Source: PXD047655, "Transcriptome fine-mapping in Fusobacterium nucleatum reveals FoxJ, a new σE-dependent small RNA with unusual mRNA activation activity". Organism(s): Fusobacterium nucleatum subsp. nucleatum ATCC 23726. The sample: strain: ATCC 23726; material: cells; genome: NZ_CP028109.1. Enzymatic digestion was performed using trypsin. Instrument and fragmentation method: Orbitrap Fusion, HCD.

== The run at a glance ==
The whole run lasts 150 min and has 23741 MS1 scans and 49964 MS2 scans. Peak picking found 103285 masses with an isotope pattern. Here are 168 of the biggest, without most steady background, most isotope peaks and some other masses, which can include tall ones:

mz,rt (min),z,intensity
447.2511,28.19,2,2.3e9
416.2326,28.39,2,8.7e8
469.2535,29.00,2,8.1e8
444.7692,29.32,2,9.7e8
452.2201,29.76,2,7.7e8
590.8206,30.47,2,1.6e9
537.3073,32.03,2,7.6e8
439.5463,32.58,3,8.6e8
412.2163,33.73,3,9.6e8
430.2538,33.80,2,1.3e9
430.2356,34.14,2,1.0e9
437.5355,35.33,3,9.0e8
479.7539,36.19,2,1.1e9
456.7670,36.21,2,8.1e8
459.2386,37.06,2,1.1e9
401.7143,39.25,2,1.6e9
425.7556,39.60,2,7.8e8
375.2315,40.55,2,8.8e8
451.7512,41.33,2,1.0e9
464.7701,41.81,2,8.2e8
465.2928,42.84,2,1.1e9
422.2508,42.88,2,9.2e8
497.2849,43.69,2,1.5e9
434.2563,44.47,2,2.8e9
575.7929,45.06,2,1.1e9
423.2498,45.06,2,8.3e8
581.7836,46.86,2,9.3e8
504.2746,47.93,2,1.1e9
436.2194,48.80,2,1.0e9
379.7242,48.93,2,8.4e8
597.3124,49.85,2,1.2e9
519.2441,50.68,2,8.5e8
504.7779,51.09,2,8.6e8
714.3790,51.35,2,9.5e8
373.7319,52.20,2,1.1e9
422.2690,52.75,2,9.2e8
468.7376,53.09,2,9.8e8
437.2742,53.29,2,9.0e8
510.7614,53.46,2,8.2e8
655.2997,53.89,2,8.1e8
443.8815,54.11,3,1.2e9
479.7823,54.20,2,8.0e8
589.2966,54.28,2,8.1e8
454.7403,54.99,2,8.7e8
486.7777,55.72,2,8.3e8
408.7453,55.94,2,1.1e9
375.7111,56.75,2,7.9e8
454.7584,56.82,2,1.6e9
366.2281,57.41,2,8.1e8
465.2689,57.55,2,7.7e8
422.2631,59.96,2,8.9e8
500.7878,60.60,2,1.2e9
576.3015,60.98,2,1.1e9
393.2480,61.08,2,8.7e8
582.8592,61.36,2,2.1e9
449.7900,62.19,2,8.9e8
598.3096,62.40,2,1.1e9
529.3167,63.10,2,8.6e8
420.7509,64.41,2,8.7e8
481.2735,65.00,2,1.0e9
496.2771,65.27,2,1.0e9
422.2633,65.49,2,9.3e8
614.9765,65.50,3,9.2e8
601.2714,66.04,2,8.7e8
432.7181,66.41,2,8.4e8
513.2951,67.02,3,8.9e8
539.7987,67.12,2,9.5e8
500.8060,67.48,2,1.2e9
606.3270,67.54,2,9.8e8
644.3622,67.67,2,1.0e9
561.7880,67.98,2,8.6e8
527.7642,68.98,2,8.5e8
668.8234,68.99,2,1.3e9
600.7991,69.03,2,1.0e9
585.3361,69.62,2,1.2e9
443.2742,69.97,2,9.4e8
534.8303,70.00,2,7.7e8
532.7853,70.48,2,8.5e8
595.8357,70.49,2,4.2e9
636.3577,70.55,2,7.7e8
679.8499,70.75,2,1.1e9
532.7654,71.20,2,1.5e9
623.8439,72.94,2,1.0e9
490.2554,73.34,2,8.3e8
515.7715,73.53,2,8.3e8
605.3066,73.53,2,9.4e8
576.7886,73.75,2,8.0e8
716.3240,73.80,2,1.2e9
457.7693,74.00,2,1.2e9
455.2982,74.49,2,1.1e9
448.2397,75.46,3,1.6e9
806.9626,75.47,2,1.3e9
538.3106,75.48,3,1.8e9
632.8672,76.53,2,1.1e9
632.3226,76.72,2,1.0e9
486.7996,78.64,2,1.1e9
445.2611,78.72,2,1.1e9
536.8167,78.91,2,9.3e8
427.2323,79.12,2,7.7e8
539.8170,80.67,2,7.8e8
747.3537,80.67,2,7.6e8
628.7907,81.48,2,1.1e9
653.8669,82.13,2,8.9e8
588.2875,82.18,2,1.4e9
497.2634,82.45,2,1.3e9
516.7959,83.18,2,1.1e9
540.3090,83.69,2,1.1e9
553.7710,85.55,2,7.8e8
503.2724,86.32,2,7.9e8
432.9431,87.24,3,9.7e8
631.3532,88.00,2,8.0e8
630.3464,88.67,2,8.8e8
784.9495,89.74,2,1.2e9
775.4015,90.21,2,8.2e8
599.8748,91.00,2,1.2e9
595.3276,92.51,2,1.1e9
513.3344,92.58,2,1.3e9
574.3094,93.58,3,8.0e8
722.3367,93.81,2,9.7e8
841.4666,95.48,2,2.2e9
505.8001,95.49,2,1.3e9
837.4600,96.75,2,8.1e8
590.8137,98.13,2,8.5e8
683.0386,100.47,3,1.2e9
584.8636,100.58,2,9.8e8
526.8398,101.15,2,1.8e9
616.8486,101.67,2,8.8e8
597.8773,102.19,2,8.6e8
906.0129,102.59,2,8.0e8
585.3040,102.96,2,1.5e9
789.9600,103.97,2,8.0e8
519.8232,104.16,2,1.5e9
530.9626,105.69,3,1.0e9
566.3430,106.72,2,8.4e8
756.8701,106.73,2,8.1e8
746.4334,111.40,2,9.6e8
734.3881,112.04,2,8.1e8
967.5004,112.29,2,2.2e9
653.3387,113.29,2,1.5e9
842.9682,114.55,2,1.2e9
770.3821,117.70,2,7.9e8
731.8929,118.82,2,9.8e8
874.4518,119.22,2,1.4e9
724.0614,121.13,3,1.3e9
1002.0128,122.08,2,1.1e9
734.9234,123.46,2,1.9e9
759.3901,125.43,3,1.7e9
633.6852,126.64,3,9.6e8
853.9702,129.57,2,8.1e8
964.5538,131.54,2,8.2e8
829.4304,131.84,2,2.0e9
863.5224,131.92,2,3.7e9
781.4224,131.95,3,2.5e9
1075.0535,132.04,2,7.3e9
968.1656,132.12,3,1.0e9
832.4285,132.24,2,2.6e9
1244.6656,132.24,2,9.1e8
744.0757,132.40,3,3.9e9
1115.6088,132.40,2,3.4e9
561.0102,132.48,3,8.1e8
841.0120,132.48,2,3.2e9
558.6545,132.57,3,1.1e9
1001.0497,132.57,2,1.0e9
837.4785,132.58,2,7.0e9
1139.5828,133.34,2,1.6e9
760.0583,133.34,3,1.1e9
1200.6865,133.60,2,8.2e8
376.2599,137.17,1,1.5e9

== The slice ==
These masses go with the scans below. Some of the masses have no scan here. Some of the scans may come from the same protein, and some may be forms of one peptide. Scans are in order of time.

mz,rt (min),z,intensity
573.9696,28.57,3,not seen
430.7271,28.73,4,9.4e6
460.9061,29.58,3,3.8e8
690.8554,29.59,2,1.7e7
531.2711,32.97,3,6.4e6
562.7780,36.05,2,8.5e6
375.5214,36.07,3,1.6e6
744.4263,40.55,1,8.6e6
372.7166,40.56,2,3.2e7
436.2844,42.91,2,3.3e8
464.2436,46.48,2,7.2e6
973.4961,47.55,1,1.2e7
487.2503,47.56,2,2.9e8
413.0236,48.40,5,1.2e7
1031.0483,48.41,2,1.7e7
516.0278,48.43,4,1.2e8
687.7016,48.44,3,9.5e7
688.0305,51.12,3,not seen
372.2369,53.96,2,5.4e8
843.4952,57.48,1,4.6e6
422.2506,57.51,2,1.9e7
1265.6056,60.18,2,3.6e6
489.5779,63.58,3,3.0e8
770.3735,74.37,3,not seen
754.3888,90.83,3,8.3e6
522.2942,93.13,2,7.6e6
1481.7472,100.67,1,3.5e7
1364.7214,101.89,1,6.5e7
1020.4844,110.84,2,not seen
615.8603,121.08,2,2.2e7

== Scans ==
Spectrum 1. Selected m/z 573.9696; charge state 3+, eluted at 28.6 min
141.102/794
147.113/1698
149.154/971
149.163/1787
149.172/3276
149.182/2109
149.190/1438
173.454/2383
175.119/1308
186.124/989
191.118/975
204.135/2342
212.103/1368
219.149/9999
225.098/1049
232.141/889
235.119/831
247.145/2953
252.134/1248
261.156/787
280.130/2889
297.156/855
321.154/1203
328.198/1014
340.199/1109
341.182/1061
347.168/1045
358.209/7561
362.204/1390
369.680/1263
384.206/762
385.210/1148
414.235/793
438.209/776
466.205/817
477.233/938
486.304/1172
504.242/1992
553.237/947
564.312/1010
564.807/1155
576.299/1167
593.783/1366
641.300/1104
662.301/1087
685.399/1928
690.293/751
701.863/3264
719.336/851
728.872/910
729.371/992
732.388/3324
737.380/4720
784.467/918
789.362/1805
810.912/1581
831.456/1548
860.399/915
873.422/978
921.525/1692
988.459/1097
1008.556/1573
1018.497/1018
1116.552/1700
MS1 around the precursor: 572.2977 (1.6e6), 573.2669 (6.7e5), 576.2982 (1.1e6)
Hits:
1. VFAGAEHSHVAQKPNK, probability 99%
Matched peaks:
  147.113 y1+
  212.103 int PN
  219.149 a2+
  225.098 int HS
  247.145 b2+
  261.156 y2+
  328.198 int AQK
  340.199 y3-H2O+
  341.182 y3-NH3+
  358.209 y3+
  486.304 y4+
  564.312 y10-H2O++
  685.399 y6+
  701.863 y13++
  728.872 y14-NH3++
  729.371 y14-NH3++ iso1
  737.380 y14++
  784.467 y7+
  810.912 y15++
  921.525 y8+
  1008.556 y9+

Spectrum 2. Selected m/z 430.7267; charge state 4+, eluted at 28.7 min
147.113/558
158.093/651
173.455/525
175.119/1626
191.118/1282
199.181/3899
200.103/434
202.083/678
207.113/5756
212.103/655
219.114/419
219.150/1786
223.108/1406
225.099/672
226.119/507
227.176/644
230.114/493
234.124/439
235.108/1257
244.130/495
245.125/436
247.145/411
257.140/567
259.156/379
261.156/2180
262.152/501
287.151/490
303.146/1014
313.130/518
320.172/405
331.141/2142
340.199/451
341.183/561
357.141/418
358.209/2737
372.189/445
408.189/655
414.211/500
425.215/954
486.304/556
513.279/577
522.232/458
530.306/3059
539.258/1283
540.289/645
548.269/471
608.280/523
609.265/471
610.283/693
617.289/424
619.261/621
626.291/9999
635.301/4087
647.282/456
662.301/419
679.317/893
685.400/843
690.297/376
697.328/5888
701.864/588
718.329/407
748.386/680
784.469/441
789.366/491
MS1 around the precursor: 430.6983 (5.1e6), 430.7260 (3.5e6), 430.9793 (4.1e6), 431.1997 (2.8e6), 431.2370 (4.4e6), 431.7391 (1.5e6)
Same neutral mass as scan 1, at another charge and at about the same time. The peaks in common include that scan's b2+, y1+, y2+, y3+, y4+, y6+, y7+ and y13++.
Hits:
1. VFAGAEHSHVAQKPNK, probability 90%
Matched peaks:
  147.113 y1+
  219.150 a2+
  244.130 y2-NH3+
  247.145 b2+
  261.156 y2+
  340.199 y3-H2O+
  341.183 y3-NH3+
  358.209 y3+
  486.304 y4+
  685.400 y6+
  701.864 y13++
  784.469 y7+
Probably mixed in: YASNYSR [z=2] - y1+ 175.119, b2+ 235.108, y2+ 262.152, y3+ 425.215, y4+ 539.258, y5+ 626.291, y6+ 697.328

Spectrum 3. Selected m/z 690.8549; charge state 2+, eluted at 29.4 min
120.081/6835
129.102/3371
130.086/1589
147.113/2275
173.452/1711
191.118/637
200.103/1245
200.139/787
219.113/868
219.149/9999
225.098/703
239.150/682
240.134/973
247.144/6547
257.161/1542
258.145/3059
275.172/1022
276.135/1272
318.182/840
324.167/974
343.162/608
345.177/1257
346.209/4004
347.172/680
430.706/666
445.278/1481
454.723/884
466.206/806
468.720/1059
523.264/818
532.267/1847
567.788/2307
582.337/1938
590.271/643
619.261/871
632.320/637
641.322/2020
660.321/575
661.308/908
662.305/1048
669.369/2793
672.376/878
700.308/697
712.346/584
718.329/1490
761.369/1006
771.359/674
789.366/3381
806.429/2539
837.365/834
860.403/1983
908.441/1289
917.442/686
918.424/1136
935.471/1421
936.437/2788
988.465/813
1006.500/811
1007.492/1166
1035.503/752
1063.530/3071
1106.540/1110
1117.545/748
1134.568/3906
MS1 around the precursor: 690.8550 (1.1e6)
Relative to scan 2, this peptide measures about 339.18 Da lighter. Recurring here: scan 2's b2+ and y1+. Moved by the same mass, divided by the ion's charge: scan 2's y6+ to 346.209 (y3+ here), y7+ to 445.278 (y4+ here), y13++ to 532.267 (y10++ here).
Hits:
1. VFAGAEHSHVAQK, probability 99%
Matched peaks:
  120.081 immonium F
  129.102 y1-H2O+
  130.086 y1-NH3+
  147.113 y1+
  191.118 int FA-CO
  200.103 int AQ
  219.113 int FA
  219.149 a2+
  225.098 int HS
  247.144 b2+
  257.161 y2-H2O+
  258.145 y2-NH3+
  275.172 y2+
  276.135 int FAG
  318.182 b3+
  324.167 int SHV
  346.209 y3+
  347.172 int FAGA
  445.278 y4+
  468.720 b9++
  523.264 y10-H2O++
  532.267 y10++
  567.788 y11++
  582.337 y5+
  632.320 y12-H2O++
  641.322 y12++
  669.369 y6+
  712.346 b7+
  806.429 y7+
  908.441 a9+
  918.424 b9-H2O+
  935.471 y8+
  936.437 b9+
  1006.500 y9+
  1035.503 b10+
  1063.530 y10+
  1106.540 b11+
  1117.545 y11-NH3+
  1134.568 y11+

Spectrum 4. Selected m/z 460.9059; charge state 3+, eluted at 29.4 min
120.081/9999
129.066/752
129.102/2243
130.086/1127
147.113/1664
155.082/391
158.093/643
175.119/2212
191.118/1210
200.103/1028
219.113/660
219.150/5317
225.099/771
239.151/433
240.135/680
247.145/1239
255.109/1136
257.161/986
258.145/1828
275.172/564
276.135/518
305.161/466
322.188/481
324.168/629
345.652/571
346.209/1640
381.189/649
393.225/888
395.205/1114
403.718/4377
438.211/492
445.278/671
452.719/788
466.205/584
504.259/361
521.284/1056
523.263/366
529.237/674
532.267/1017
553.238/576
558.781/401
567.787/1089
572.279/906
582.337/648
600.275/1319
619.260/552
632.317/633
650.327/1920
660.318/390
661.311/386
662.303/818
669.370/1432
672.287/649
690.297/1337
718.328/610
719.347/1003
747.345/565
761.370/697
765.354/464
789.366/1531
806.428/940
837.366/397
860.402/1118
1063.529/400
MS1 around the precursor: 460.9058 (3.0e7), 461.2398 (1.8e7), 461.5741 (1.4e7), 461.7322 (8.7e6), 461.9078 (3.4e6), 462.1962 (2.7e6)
The same neutral mass as scan 3, in a different charge state and at about the same time. The peaks in common include scan 3's y3+, y4+, y5+, y6+, y7+, y10+, y10++ and y11++.
Hits:
1. VFAGAEHSHVAQK, probability 99%
Matched peaks:
  120.081 immonium F
  129.066 int AG
  129.102 y1-H2O+
  130.086 y1-NH3+
  147.113 y1+
  191.118 int FA-CO
  200.103 int AQ
  219.113 int FA
  219.150 a2+
  225.099 int HS
  247.145 b2+
  257.161 y2-H2O+
  258.145 y2-NH3+
  275.172 y2+
  276.135 int FAG
  324.168 int SHV
  346.209 y3+
  395.205 y7-NH3++
  403.718 y7++
  445.278 y4+
  523.263 y10-H2O++
  532.267 y10++
  558.781 y11-H2O++
  567.787 y11++
  582.337 y5+
  632.317 y12-H2O++
  669.370 y6+
  806.428 y7+
  1063.529 y10+

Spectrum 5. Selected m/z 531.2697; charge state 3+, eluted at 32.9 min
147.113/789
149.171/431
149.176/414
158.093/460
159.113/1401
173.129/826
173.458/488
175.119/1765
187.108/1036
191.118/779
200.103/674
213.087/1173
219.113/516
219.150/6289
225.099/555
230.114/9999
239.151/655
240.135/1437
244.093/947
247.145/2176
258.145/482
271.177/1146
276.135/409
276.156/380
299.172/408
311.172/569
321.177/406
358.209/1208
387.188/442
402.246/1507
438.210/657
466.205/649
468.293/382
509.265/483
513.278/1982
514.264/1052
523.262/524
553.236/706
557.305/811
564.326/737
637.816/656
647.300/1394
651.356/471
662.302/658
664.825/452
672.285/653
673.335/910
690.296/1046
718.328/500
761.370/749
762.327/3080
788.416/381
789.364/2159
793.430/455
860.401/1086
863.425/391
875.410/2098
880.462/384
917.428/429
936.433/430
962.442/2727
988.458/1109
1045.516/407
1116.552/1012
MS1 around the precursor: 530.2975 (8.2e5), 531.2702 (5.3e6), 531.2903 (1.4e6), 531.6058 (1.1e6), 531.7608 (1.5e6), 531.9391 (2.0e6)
Against scan 2, this peptide measures about 128.09 Da lighter. The peaks in common include that scan's b2+. Shifted by that mass, divided by the ion's charge: scan 2's y3+ to 230.114 (y2+ here), y4+ to 358.209 (y3+ here), y6+ to 557.305 (y5+ here), y13++ to 637.816 (y12++ here).
Hits:
1. VFAGAEHSHVAQKPN, probability 99%
Matched peaks:
  200.103 int AGA
  213.087 y2-NH3+
  219.150 a2+
  230.114 y2+
  247.145 b2+
  276.135 int FAG
  299.172 int VAQ
  358.209 y3+
  509.265 y9++
  557.305 y5+
  637.816 y12++
  664.825 y13-NH3++
  673.335 y13++
  793.430 y7+
  880.462 y8+
  936.433 b9+

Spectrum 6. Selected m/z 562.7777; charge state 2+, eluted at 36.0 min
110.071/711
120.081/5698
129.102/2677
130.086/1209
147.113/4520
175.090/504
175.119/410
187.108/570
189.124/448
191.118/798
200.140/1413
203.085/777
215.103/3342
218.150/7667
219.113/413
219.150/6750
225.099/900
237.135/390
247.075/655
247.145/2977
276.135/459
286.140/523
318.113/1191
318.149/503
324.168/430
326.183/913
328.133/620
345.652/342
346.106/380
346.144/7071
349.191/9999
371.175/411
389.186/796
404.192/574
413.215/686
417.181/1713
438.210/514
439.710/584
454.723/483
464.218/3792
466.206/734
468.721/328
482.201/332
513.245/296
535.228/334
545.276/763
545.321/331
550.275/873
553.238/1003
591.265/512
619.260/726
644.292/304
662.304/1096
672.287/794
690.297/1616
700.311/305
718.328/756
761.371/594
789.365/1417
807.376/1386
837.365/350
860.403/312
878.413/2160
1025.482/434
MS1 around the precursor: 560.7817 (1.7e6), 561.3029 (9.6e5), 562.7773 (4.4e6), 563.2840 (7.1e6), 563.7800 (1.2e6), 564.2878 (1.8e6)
Compared with scan 3, the neutral mass is about 256.15 Da lighter. Shared peaks include scan 3's b2+ and b9++. Moved by the same mass: that scan's y4+ to 189.124 (y2+ here), y5+ to 326.183 (y3+ here), y6+ to 413.215 (y4+ here), y7+ to 550.275 (y5+ here), y10+ to 807.376 (y8+ here).
Hits:
1. VFAGAEHSHVA, probability 99%
Matched peaks:
  110.071 immonium H
  120.081 immonium F
  189.124 y2+
  219.150 a2+
  247.145 b2+
  276.135 int FAG
  324.168 int SHV
  326.183 y3+
  404.192 y8++
  413.215 y4+
  439.710 y9++
  468.721 b9++
  513.245 y10++
  550.275 y5+
  789.365 y8-H2O+
  807.376 y8+
  860.403 y9-H2O+
  878.413 y9+
  1025.482 y10+

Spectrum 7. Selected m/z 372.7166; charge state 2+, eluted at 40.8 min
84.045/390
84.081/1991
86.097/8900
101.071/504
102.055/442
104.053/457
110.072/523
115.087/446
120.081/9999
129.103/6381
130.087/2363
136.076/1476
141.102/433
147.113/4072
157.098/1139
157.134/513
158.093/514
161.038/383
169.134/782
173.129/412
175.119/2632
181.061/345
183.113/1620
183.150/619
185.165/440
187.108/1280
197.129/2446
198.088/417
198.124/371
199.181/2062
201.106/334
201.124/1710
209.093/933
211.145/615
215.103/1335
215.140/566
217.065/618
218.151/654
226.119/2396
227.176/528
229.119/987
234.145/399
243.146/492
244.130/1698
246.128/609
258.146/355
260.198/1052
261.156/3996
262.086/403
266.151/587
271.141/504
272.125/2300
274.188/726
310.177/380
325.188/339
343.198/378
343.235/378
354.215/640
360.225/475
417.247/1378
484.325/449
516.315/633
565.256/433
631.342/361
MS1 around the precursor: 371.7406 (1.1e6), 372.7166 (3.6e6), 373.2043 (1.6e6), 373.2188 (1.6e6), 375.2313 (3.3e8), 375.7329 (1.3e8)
Hits:
1. LDVGVNK, probability 99%
Matched peaks:
  84.081 immonium K-NH3
  86.097 immonium L/I
  129.103 y1-H2O+
  130.087 y1-NH3+
  147.113 y1+
  201.124 a2+
  229.119 b2+
  243.146 y2-H2O+
  244.130 y2-NH3+
  261.156 y2+
  271.141 int GVN
  272.125 int DVG
  310.177 b3-H2O+
  343.198 y3-NH3+
  360.225 y3+
  417.247 y4+
  516.315 y5+
  631.342 y6+

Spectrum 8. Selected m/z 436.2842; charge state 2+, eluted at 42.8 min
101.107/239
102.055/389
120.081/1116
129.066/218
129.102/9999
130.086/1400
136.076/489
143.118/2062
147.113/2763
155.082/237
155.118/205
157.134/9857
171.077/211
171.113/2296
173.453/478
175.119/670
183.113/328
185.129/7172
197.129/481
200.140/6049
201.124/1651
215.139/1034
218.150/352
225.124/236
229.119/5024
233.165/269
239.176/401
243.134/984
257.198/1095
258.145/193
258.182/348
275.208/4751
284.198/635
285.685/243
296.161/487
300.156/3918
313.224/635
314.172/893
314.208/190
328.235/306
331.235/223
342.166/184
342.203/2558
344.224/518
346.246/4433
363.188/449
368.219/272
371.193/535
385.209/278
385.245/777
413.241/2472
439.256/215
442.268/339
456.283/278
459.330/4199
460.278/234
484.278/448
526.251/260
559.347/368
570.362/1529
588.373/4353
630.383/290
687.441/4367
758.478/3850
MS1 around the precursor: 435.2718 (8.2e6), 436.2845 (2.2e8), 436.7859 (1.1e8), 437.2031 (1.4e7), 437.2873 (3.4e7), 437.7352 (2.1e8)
Hits:
1. LAVEIAKK, probability 50%
2. IAVEIAKK, probability 50%
Matched peaks, taking the likeliest candidate:
  101.107 immonium K
  102.055 immonium E
  129.102 y1-H2O+
  130.086 y1-NH3+
  143.118 int AV-CO
  147.113 y1+
  157.134 a2+
  171.113 int AV
  185.129 b2+
  200.140 int AK
  201.124 int VE-CO
  215.139 int EI-CO
  225.124 int EI-H2O
  229.119 int VE
  243.134 int EI
  257.198 y2-H2O+
  258.182 y2-NH3+
  275.208 y2+
  284.198 b3+
  285.685 y5-H2O++
  296.161 int EIA-H2O
  300.156 int AVE
  313.224 int IAK
  314.172 int EIA
  328.235 y3-H2O+
  342.203 int VEI
  344.224 y6++
  346.246 y3+
  385.245 a4+
  413.241 b4+
  442.268 int EIAK
  459.330 y4+
  570.362 y5-H2O+
  588.373 y5+
  687.441 y6+
  758.478 y7+

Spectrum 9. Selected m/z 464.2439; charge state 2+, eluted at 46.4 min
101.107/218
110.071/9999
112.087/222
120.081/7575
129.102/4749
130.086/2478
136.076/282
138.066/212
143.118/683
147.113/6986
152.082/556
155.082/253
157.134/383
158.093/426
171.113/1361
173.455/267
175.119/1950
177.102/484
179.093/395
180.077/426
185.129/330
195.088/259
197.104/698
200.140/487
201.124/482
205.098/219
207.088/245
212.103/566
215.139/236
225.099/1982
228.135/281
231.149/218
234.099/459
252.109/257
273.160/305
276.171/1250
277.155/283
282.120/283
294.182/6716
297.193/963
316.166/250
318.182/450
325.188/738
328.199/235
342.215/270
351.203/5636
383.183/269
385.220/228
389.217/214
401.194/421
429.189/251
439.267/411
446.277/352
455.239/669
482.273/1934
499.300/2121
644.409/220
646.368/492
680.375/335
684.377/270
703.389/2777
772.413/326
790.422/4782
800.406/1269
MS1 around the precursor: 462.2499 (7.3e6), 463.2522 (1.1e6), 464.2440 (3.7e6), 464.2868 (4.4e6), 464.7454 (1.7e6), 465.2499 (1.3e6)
Hits:
1. HSGFPGGIR, probability 99%
Matched peaks:
  110.071 immonium H
  112.087 immonium R-NH3
  120.081 immonium F
  143.118 int GI-CO
  155.082 int PG
  158.093 y1-NH3+
  171.113 int GI
  175.119 y1+
  177.102 int GF-CO
  197.104 a2+
  205.098 int GF
  207.088 b2-H2O+
  212.103 int PGG
  225.099 b2+
  228.135 int GGI
  282.120 b3+
  325.188 int PGGI
  328.199 y3-NH3+
  385.220 y4-NH3+
  401.194 a4+
  429.189 b4+
  455.239 precursor-H2O++
  482.273 y5-NH3+
  499.300 y5+
  646.368 y6+
  703.389 y7+
  772.413 y8-H2O+
  790.422 y8+

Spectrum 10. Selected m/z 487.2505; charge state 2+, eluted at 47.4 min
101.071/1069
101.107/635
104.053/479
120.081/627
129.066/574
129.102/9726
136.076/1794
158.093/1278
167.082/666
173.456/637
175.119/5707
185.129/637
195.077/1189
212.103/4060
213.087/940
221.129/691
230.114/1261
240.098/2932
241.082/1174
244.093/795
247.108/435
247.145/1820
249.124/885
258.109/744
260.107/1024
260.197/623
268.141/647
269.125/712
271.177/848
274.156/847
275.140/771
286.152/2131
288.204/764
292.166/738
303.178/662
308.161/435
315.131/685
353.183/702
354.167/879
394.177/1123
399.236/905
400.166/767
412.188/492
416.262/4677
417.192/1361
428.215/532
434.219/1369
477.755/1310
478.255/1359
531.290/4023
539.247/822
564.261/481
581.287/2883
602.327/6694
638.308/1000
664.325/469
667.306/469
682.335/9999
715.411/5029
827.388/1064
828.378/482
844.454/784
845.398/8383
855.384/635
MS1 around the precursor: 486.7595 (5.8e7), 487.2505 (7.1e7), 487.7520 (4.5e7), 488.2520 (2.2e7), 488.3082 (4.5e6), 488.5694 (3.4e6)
Hits:
1. KYTFMQR, probability 99%
Matched peaks:
  101.071 immonium Q
  101.107 a1+
  104.053 immonium M
  120.081 immonium F
  136.076 immonium Y
  158.093 y1-NH3+
  175.119 y1+
  274.156 b2-H2O+
  275.140 b2-NH3+
  286.152 y2-NH3+
  292.166 b2+
  303.178 y2+
  394.177 int YTF-H2O
  412.188 int YTF
  417.192 y3-NH3+
  434.219 y3+
  564.261 y4-NH3+
  581.287 y4+
  664.325 y5-H2O+
  682.335 y5+
  827.388 y6-H2O+
  828.378 y6-NH3+
  845.398 y6+
Probably mixed in: QELADQIR [z=2] - b2+ 258.109, y2+ 288.204, y3+ 416.262, y4+ 531.290, y5+ 602.327, y6+ 715.411, y7+ 844.454

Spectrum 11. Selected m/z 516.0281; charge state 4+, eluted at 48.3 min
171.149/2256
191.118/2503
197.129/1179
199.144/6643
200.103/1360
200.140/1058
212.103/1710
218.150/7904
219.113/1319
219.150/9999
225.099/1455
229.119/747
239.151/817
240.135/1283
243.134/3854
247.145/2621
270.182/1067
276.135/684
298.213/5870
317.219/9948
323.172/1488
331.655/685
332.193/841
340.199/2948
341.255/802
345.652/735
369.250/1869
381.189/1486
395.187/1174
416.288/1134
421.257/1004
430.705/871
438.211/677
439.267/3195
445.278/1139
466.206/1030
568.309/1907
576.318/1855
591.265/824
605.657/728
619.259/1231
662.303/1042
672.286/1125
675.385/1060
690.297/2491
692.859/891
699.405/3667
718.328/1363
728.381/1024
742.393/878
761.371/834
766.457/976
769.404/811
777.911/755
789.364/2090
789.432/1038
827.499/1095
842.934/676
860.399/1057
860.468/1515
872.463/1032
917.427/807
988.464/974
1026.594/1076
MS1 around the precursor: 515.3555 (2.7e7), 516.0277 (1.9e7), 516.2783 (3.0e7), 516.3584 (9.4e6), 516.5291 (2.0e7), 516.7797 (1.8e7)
Against scan 1, the neutral mass is about 341.20 Da heavier. Shared peaks include scan 1's b2+. Shifted by that mass, divided by the ion's charge: that scan's y3+ to 699.405 (y6+ here), y4+ to 827.499 (y7+ here), y6+ to 1026.594 (y9+ here), y13++ to 872.463 (y16++ here).
Hits:
1. VFAGAEHSHVAQKPNKVEL, probability 90%
Matched peaks:
  200.103 int AGA
  219.150 a2+
  243.134 y2-H2O+
  247.145 b2+
  276.135 int FAG
  340.199 int KPN
  439.267 int PNKV
  568.309 int PNKVE
  605.657 y17+++
  675.385 y12++
  699.405 y6+
  827.499 y7+
  842.934 b16-NH3++
  872.463 y16++
  1026.594 y9+

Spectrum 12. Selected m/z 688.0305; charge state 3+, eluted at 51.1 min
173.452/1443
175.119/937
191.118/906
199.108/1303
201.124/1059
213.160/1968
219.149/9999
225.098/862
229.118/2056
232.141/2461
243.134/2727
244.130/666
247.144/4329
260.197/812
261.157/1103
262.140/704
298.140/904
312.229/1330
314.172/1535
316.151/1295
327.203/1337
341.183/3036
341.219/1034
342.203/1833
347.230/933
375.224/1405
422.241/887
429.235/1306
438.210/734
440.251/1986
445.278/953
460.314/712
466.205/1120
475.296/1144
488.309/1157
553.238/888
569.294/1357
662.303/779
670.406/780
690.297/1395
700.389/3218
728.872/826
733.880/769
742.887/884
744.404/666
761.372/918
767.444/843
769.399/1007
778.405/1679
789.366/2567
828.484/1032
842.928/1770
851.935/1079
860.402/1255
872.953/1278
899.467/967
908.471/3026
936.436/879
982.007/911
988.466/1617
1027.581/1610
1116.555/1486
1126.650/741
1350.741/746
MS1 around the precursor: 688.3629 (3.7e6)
Relative to scan 11, this peptide measures about 0.99 Da heavier. Shared peaks include that scan's b2+. Shifted by that mass, divided by the ion's charge: that scan's y6+ to 700.389, y7+ to 828.484, y9+ to 1027.581, y16++ to 872.953.
Hits:
1. VFAGAEHSHVAQKPN[Deamidated]KVEL, probability 98%
Matched peaks:
  219.149 a2+
  243.134 y2-H2O+
  247.144 b2+
  341.183 int KPN[Deamidated]
  342.203 y3-H2O+
  440.251 int PN[Deamidated]KV
  488.309 y4+
  569.294 int PN[Deamidated]KVE
  700.389 y6+
  744.404 y13++
  828.484 y7+
  842.928 b16-H2O++
  851.935 b16++
  872.953 y16++
  899.467 y17-H2O++
  908.471 y17++
  936.436 b9+
  982.007 y18++
  1027.581 y9+
  1126.650 y10+
  1350.741 y12+

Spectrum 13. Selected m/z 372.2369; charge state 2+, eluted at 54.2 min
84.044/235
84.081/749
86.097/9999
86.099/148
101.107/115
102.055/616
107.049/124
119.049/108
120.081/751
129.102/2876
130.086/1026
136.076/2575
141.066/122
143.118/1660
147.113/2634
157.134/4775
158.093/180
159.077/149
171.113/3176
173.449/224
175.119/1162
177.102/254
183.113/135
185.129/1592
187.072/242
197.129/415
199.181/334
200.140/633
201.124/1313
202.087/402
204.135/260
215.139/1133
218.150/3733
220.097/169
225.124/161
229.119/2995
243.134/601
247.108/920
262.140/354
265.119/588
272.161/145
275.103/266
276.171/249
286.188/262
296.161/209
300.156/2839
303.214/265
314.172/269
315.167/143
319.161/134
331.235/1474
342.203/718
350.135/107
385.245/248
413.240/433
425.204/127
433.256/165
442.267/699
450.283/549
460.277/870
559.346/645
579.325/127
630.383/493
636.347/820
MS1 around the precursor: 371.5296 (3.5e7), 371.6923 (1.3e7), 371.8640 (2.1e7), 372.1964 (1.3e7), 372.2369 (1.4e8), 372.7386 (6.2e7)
Hits:
1. LAVEIAK, probability 50%
2. IAVEIAK, probability 50%
Matched peaks, taking the likeliest candidate:
  84.044 immonium E-H2O
  84.081 immonium K-NH3
  86.097 immonium L/I
  101.107 immonium K
  102.055 immonium E
  129.102 y1-H2O+
  130.086 y1-NH3+
  143.118 int AV-CO
  147.113 y1+
  157.134 a2+
  171.113 int AV
  185.129 b2+
  200.140 y2-H2O+
  201.124 y2-NH3+
  215.139 int EI-CO
  218.150 y2+
  225.124 int EI-H2O
  229.119 int VE
  243.134 int EI
  296.161 int EIA-H2O
  300.156 int AVE
  314.172 int EIA
  331.235 y3+
  342.203 int VEI
  385.245 a4+
  413.240 b4+
  442.267 y4-H2O+
  460.277 y4+
  559.346 y5+
  630.383 y6+

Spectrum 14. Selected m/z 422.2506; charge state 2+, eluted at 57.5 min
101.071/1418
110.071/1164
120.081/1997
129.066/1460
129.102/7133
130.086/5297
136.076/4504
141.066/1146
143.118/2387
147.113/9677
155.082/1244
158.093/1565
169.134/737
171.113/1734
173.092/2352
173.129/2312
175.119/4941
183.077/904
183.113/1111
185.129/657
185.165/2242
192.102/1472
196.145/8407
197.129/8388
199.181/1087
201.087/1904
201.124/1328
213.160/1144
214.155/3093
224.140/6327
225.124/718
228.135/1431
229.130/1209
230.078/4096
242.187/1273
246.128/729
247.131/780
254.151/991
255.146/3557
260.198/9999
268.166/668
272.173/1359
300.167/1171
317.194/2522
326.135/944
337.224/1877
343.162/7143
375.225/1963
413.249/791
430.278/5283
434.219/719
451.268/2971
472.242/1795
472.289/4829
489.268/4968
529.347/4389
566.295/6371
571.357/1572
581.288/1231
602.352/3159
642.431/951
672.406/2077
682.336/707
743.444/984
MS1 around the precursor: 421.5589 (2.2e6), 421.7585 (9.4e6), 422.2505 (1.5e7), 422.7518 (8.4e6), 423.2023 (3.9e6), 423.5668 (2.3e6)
Hits:
1. QLINDLK, probability 98%
Matched peaks:
  101.071 a1+
  129.102 y1-H2O+
  130.086 y1-NH3+
  147.113 y1+
  214.155 a2+
  224.140 b2-H2O+
  225.124 b2-NH3+
  242.187 y2-H2O+
  260.198 y2+
  337.224 b3-H2O+
  343.162 int IND
  375.225 y3+
  413.249 precursor-H2O++
  451.268 b4-H2O+
  472.242 y4-NH3+
  489.268 y4+
  566.295 b5-H2O+
  602.352 y5+

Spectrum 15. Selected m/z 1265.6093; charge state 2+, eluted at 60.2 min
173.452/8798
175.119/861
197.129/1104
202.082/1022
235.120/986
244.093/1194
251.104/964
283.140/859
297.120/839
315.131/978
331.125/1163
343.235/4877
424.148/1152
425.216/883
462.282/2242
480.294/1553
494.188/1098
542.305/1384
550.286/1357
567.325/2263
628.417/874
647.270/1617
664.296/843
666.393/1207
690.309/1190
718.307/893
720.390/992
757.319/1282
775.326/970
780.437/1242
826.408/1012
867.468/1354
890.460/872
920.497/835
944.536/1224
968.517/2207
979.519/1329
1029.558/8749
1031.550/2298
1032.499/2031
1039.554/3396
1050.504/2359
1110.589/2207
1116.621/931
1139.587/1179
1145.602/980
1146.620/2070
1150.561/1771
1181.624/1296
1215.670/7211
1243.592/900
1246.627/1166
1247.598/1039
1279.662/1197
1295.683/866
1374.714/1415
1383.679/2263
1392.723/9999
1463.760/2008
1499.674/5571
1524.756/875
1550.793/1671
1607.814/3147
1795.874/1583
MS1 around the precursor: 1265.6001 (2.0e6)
Hits:
1. GLYSNEAGMGSAPNAAATSNVSHPVK, probability 99%
Matched peaks:
  283.140 int APN
  297.120 int NEA-H2O
  315.131 int NEA
  331.125 int SNE
  343.235 y3+
  425.216 int PNAAA
  462.282 y4-H2O+
  480.294 y4+
  494.188 int YSNE
  567.325 y5+
  647.270 b6-NH3+
  664.296 b6+
  666.393 y6+
  718.307 b7-NH3+
  775.326 b8-NH3+
  780.437 y7+
  867.468 y8+
  968.517 y9+
  1039.554 y10+
  1110.589 y11+
  1181.624 y12+
  1374.714 y14-H2O+
  1392.723 y14+
  1463.760 y15+
  1550.793 y16+
  1607.814 y17+
  1795.874 y19+

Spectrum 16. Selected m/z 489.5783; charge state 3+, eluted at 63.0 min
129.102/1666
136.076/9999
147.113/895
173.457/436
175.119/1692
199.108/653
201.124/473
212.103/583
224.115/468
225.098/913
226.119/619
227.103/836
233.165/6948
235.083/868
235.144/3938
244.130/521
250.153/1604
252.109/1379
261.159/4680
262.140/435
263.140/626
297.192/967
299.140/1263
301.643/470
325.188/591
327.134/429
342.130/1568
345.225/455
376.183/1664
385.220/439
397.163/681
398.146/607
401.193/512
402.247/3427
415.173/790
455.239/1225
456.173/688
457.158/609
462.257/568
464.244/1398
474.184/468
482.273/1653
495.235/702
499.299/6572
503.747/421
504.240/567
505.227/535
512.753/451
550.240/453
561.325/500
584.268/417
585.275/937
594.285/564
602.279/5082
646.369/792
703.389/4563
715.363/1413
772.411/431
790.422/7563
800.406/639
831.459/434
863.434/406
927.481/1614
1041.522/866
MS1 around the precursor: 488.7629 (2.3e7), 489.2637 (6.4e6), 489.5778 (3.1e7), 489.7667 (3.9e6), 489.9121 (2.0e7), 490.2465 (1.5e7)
Compared with scan 9, the neutral mass is about 539.24 Da heavier. The peaks in common include scan 9's y1+, y5+, y6+, y7+ and y8+.
Hits:
1. VYYNHSGFPGGIR, probability 99%
Matched peaks:
  136.076 immonium Y
  175.119 y1+
  212.103 int PGG
  224.115 int NH-CO
  225.098 int HS
  235.144 a2+
  250.153 y5++
  252.109 int NH
  263.140 b2+
  299.140 int YY-CO
  325.188 int PGGI
  327.134 int YY
  345.225 y3+
  385.220 y4-NH3+
  402.247 y4+
  415.173 int YNH
  455.239 y9-H2O++
  464.244 y9++
  482.273 y5-NH3+
  499.299 y5+
  512.753 y10-NH3++
  594.285 y11-NH3++
  646.369 y6+
  703.389 y7+
  772.411 y8-H2O+
  790.422 y8+
  927.481 y9+
  1041.522 y10+
Probably mixed in: IFLPEDNK [z=2] - y1+ 147.113, b2+ 261.159, y3+ 376.183, y4+ 505.227, y5+ 602.279, b6+ 715.363

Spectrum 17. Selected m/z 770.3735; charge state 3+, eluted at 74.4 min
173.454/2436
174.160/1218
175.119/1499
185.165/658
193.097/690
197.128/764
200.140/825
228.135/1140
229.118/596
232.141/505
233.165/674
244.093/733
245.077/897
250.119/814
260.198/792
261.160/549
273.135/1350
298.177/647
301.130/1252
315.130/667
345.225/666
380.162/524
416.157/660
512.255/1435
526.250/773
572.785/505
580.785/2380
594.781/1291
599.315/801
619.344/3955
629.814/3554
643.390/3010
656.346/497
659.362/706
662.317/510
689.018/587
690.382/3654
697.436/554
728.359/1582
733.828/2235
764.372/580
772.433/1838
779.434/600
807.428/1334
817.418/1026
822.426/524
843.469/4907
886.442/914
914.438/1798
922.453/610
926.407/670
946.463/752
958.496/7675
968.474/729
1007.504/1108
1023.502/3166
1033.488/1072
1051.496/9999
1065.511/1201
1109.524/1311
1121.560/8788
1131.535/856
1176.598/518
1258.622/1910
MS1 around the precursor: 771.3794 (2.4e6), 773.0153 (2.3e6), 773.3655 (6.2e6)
Hits:
1. EDVVREWHHYDAEGQILGR, probability 99%
Matched peaks:
  175.119 y1+
  232.141 y2+
  245.077 b2+
  273.135 int HY-CO
  301.130 int HY
  315.130 int EGQ
  345.225 y3+
  416.157 int HYD
  526.250 b8++
  594.781 b9++
  599.315 b5+
  629.814 y11++
  643.390 y6+
  689.018 y17+++
  728.359 b6+
  733.828 b11++
  764.372 precursor-H2O+++
  772.433 y7+
  843.469 y8+
  886.442 a7+
  914.438 b7+
  926.407 b15++
  958.496 y9+
  1023.502 a8+
  1033.488 b8-H2O+
  1051.496 b8+
  1121.560 y10+
  1258.622 y11+

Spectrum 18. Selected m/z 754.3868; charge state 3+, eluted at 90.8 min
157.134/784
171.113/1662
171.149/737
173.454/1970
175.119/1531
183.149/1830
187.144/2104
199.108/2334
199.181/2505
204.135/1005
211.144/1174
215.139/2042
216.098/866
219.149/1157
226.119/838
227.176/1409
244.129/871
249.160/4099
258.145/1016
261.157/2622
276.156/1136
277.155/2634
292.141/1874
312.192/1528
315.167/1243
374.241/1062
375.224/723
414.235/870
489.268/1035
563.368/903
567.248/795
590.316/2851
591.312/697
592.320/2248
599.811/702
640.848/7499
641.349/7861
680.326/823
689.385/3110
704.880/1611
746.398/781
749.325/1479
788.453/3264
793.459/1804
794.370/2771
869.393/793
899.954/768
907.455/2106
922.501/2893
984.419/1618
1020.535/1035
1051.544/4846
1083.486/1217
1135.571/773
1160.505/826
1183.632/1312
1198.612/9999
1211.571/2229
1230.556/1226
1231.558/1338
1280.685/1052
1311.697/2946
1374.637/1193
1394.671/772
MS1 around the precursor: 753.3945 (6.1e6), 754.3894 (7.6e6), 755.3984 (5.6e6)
Hits:
1. LTFTPH[Carbamidomethyl]IDGGDYVVVTNVEK, probability 35%
2. ITFTPH[Carbamidomethyl]IDGGDYVVVTNVEK, probability 35%
3. anything else, probability 30%
Matched peaks, taking the likeliest candidate:
  187.144 a2+
  215.139 b2+
  258.145 y2-H2O+
  276.156 y2+
  375.224 y3+
  489.268 y4+
  590.316 y5+
  689.385 y6+
  788.453 y7+
  899.954 y16++
  1211.571 b11+
  1374.637 b12+
  1394.671 y13+

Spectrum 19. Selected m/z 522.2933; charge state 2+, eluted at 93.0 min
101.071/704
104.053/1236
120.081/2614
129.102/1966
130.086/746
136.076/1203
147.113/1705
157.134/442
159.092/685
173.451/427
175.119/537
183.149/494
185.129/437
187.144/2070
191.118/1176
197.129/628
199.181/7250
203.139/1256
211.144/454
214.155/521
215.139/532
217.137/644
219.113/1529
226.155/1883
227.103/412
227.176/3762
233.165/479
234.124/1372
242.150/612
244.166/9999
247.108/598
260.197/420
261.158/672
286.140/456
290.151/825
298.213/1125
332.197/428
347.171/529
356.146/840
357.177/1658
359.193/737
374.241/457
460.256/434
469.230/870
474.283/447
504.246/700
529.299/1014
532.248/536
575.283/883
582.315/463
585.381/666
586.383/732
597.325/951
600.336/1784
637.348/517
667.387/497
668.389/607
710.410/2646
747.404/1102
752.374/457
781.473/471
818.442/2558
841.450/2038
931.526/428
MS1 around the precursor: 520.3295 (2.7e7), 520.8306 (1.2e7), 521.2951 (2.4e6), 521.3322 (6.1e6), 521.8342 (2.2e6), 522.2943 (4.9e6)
Hits:
1. KPEELLMLA, probability 95%
Matched peaks:
  104.053 immonium M
  185.129 y2-H2O+
  203.139 y2+
  226.155 b2+
  597.325 b5+
  710.410 b6+
  818.442 y7+
  841.450 b7+

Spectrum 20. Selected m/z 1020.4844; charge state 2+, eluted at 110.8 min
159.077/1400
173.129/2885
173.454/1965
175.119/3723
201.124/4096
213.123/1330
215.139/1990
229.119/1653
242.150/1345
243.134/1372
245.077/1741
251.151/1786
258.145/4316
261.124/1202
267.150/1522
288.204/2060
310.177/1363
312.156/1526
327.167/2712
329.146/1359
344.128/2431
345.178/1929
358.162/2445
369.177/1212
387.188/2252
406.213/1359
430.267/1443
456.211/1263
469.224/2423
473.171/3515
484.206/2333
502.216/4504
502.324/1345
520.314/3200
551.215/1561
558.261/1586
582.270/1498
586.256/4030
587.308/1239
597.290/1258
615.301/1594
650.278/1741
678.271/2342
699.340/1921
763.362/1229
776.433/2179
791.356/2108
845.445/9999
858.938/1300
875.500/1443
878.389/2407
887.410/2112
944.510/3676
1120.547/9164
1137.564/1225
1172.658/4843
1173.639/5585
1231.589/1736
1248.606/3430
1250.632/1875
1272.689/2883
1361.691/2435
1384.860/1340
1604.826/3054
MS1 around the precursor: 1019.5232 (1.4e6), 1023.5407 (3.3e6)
Hits: not identified

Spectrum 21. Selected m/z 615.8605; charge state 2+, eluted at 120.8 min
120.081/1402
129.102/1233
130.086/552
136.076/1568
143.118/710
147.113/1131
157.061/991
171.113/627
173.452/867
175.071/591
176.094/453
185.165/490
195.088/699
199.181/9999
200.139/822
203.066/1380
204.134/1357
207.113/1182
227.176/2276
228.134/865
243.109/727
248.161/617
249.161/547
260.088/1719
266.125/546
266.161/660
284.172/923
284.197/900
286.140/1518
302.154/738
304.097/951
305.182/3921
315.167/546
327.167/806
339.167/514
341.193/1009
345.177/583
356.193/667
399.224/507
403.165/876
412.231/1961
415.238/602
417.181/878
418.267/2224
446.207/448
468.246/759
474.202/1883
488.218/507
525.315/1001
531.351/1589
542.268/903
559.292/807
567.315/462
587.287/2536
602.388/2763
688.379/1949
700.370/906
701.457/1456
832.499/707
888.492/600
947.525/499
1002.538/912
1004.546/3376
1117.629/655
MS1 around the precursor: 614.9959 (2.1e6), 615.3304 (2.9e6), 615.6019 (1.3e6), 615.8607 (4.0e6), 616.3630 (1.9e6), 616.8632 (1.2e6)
Hits:
1. LLGDMVALITGK, probability 99%
Matched peaks:
  129.102 y1-H2O+
  130.086 y1-NH3+
  143.118 int LG-CO
  147.113 y1+
  171.113 int LG
  199.181 a2+
  204.134 y2+
  227.176 b2+
  284.197 b3+
  286.140 int LGD
  302.154 int MVA
  304.097 int GDM
  305.182 y3+
  399.224 b4+
  403.165 int GDMV
  415.238 int MVAL
  417.181 int LGDM
  418.267 y4+
  531.351 y5+
  602.388 y6+
  700.370 b7+
  701.457 y7+
  832.499 y8+
  947.525 y9+
  1004.546 y10+
  1117.629 y11+
Probably mixed in: SDGLQNLINSIYIAGHK [z=3] - b2+ 203.066, b3+ 260.088, y2+ 284.172, y3+ 341.193, y4+ 412.231, y5+ 525.315, y6+ 688.379, y8+ 888.492, y9+ 1002.538

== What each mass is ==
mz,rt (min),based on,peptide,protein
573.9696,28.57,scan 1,VFAGAEHSHVAQKPNK,rplM
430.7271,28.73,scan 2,VFAGAEHSHVAQKPNK,rplM
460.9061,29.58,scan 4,VFAGAEHSHVAQK,rplM
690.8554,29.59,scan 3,VFAGAEHSHVAQK,rplM
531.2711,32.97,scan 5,VFAGAEHSHVAQKPN,rplM
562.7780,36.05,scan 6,VFAGAEHSHVA,rplM
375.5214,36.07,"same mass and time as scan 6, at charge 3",VFAGAEHSHVA,rplM
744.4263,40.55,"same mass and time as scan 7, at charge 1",LDVGVNK,Uncharacterized protein (D5RBZ6)
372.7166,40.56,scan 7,LDVGVNK,Uncharacterized protein (D5RBZ6)
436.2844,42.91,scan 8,LAVEIAKK (I or L uncertain),rplM
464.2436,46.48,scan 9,HSGFPGGIR,rplM
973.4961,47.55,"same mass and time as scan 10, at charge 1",KYTFMQR,rplM
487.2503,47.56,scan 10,KYTFMQR,rplM
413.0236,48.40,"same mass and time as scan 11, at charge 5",VFAGAEHSHVAQKPNKVEL,rplM
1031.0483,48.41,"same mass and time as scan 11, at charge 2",VFAGAEHSHVAQKPNKVEL,rplM
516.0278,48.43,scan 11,VFAGAEHSHVAQKPNKVEL,rplM
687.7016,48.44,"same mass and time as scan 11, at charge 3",VFAGAEHSHVAQKPNKVEL,rplM
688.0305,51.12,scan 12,VFAGAEHSHVAQKPN[Deamidated]KVEL,rplM
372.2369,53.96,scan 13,LAVEIAK (I or L uncertain),rplM
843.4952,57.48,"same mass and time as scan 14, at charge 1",QLINDLK,Uncharacterized protein (D5RBZ6)
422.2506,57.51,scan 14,QLINDLK,Uncharacterized protein (D5RBZ6)
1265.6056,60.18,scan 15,GLYSNEAGMGSAPNAAATSNVSHPVK,Amino acid carrier protein (A0A133P761)
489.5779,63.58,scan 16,VYYNHSGFPGGIR,rplM
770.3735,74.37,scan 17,EDVVREWHHYDAEGQILGR,rplM
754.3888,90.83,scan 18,LTFTPH[Carbamidomethyl]IDGGDYVVVTNVEK (only a guess),"rplM, if the peptide is right"
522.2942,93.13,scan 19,KPEELLMLA,rplM
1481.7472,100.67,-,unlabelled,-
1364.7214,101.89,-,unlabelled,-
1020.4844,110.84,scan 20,unlabelled,-
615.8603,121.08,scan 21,LLGDMVALITGK,Amino acid carrier protein (A0A133P761)

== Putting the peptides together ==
- Scans 1, 2, 3, 4, 5, 6, 8, 9, 10, 11, 12, 13, 16, 17 and 19: 12 peptides of Large ribosomal subunit protein uL13 (rplM, D5R9X0). These scans cover residues 3-9, 11-37, 75-87, 98-106 and 126-144 of its 144 residues. Scan 18 may belong here too.
- Scans 7 and 14: 2 peptides of Uncharacterized protein (HMPREF0397_0731, D5RBZ6). These scans cover residues 126-139 of its 147 residues.
- Scans 15 and 21: 2 peptides of Amino acid carrier protein (HMPREF3221_00496, A0A133P761). These scans cover residues 42-53 and 276-301 of its 474 residues.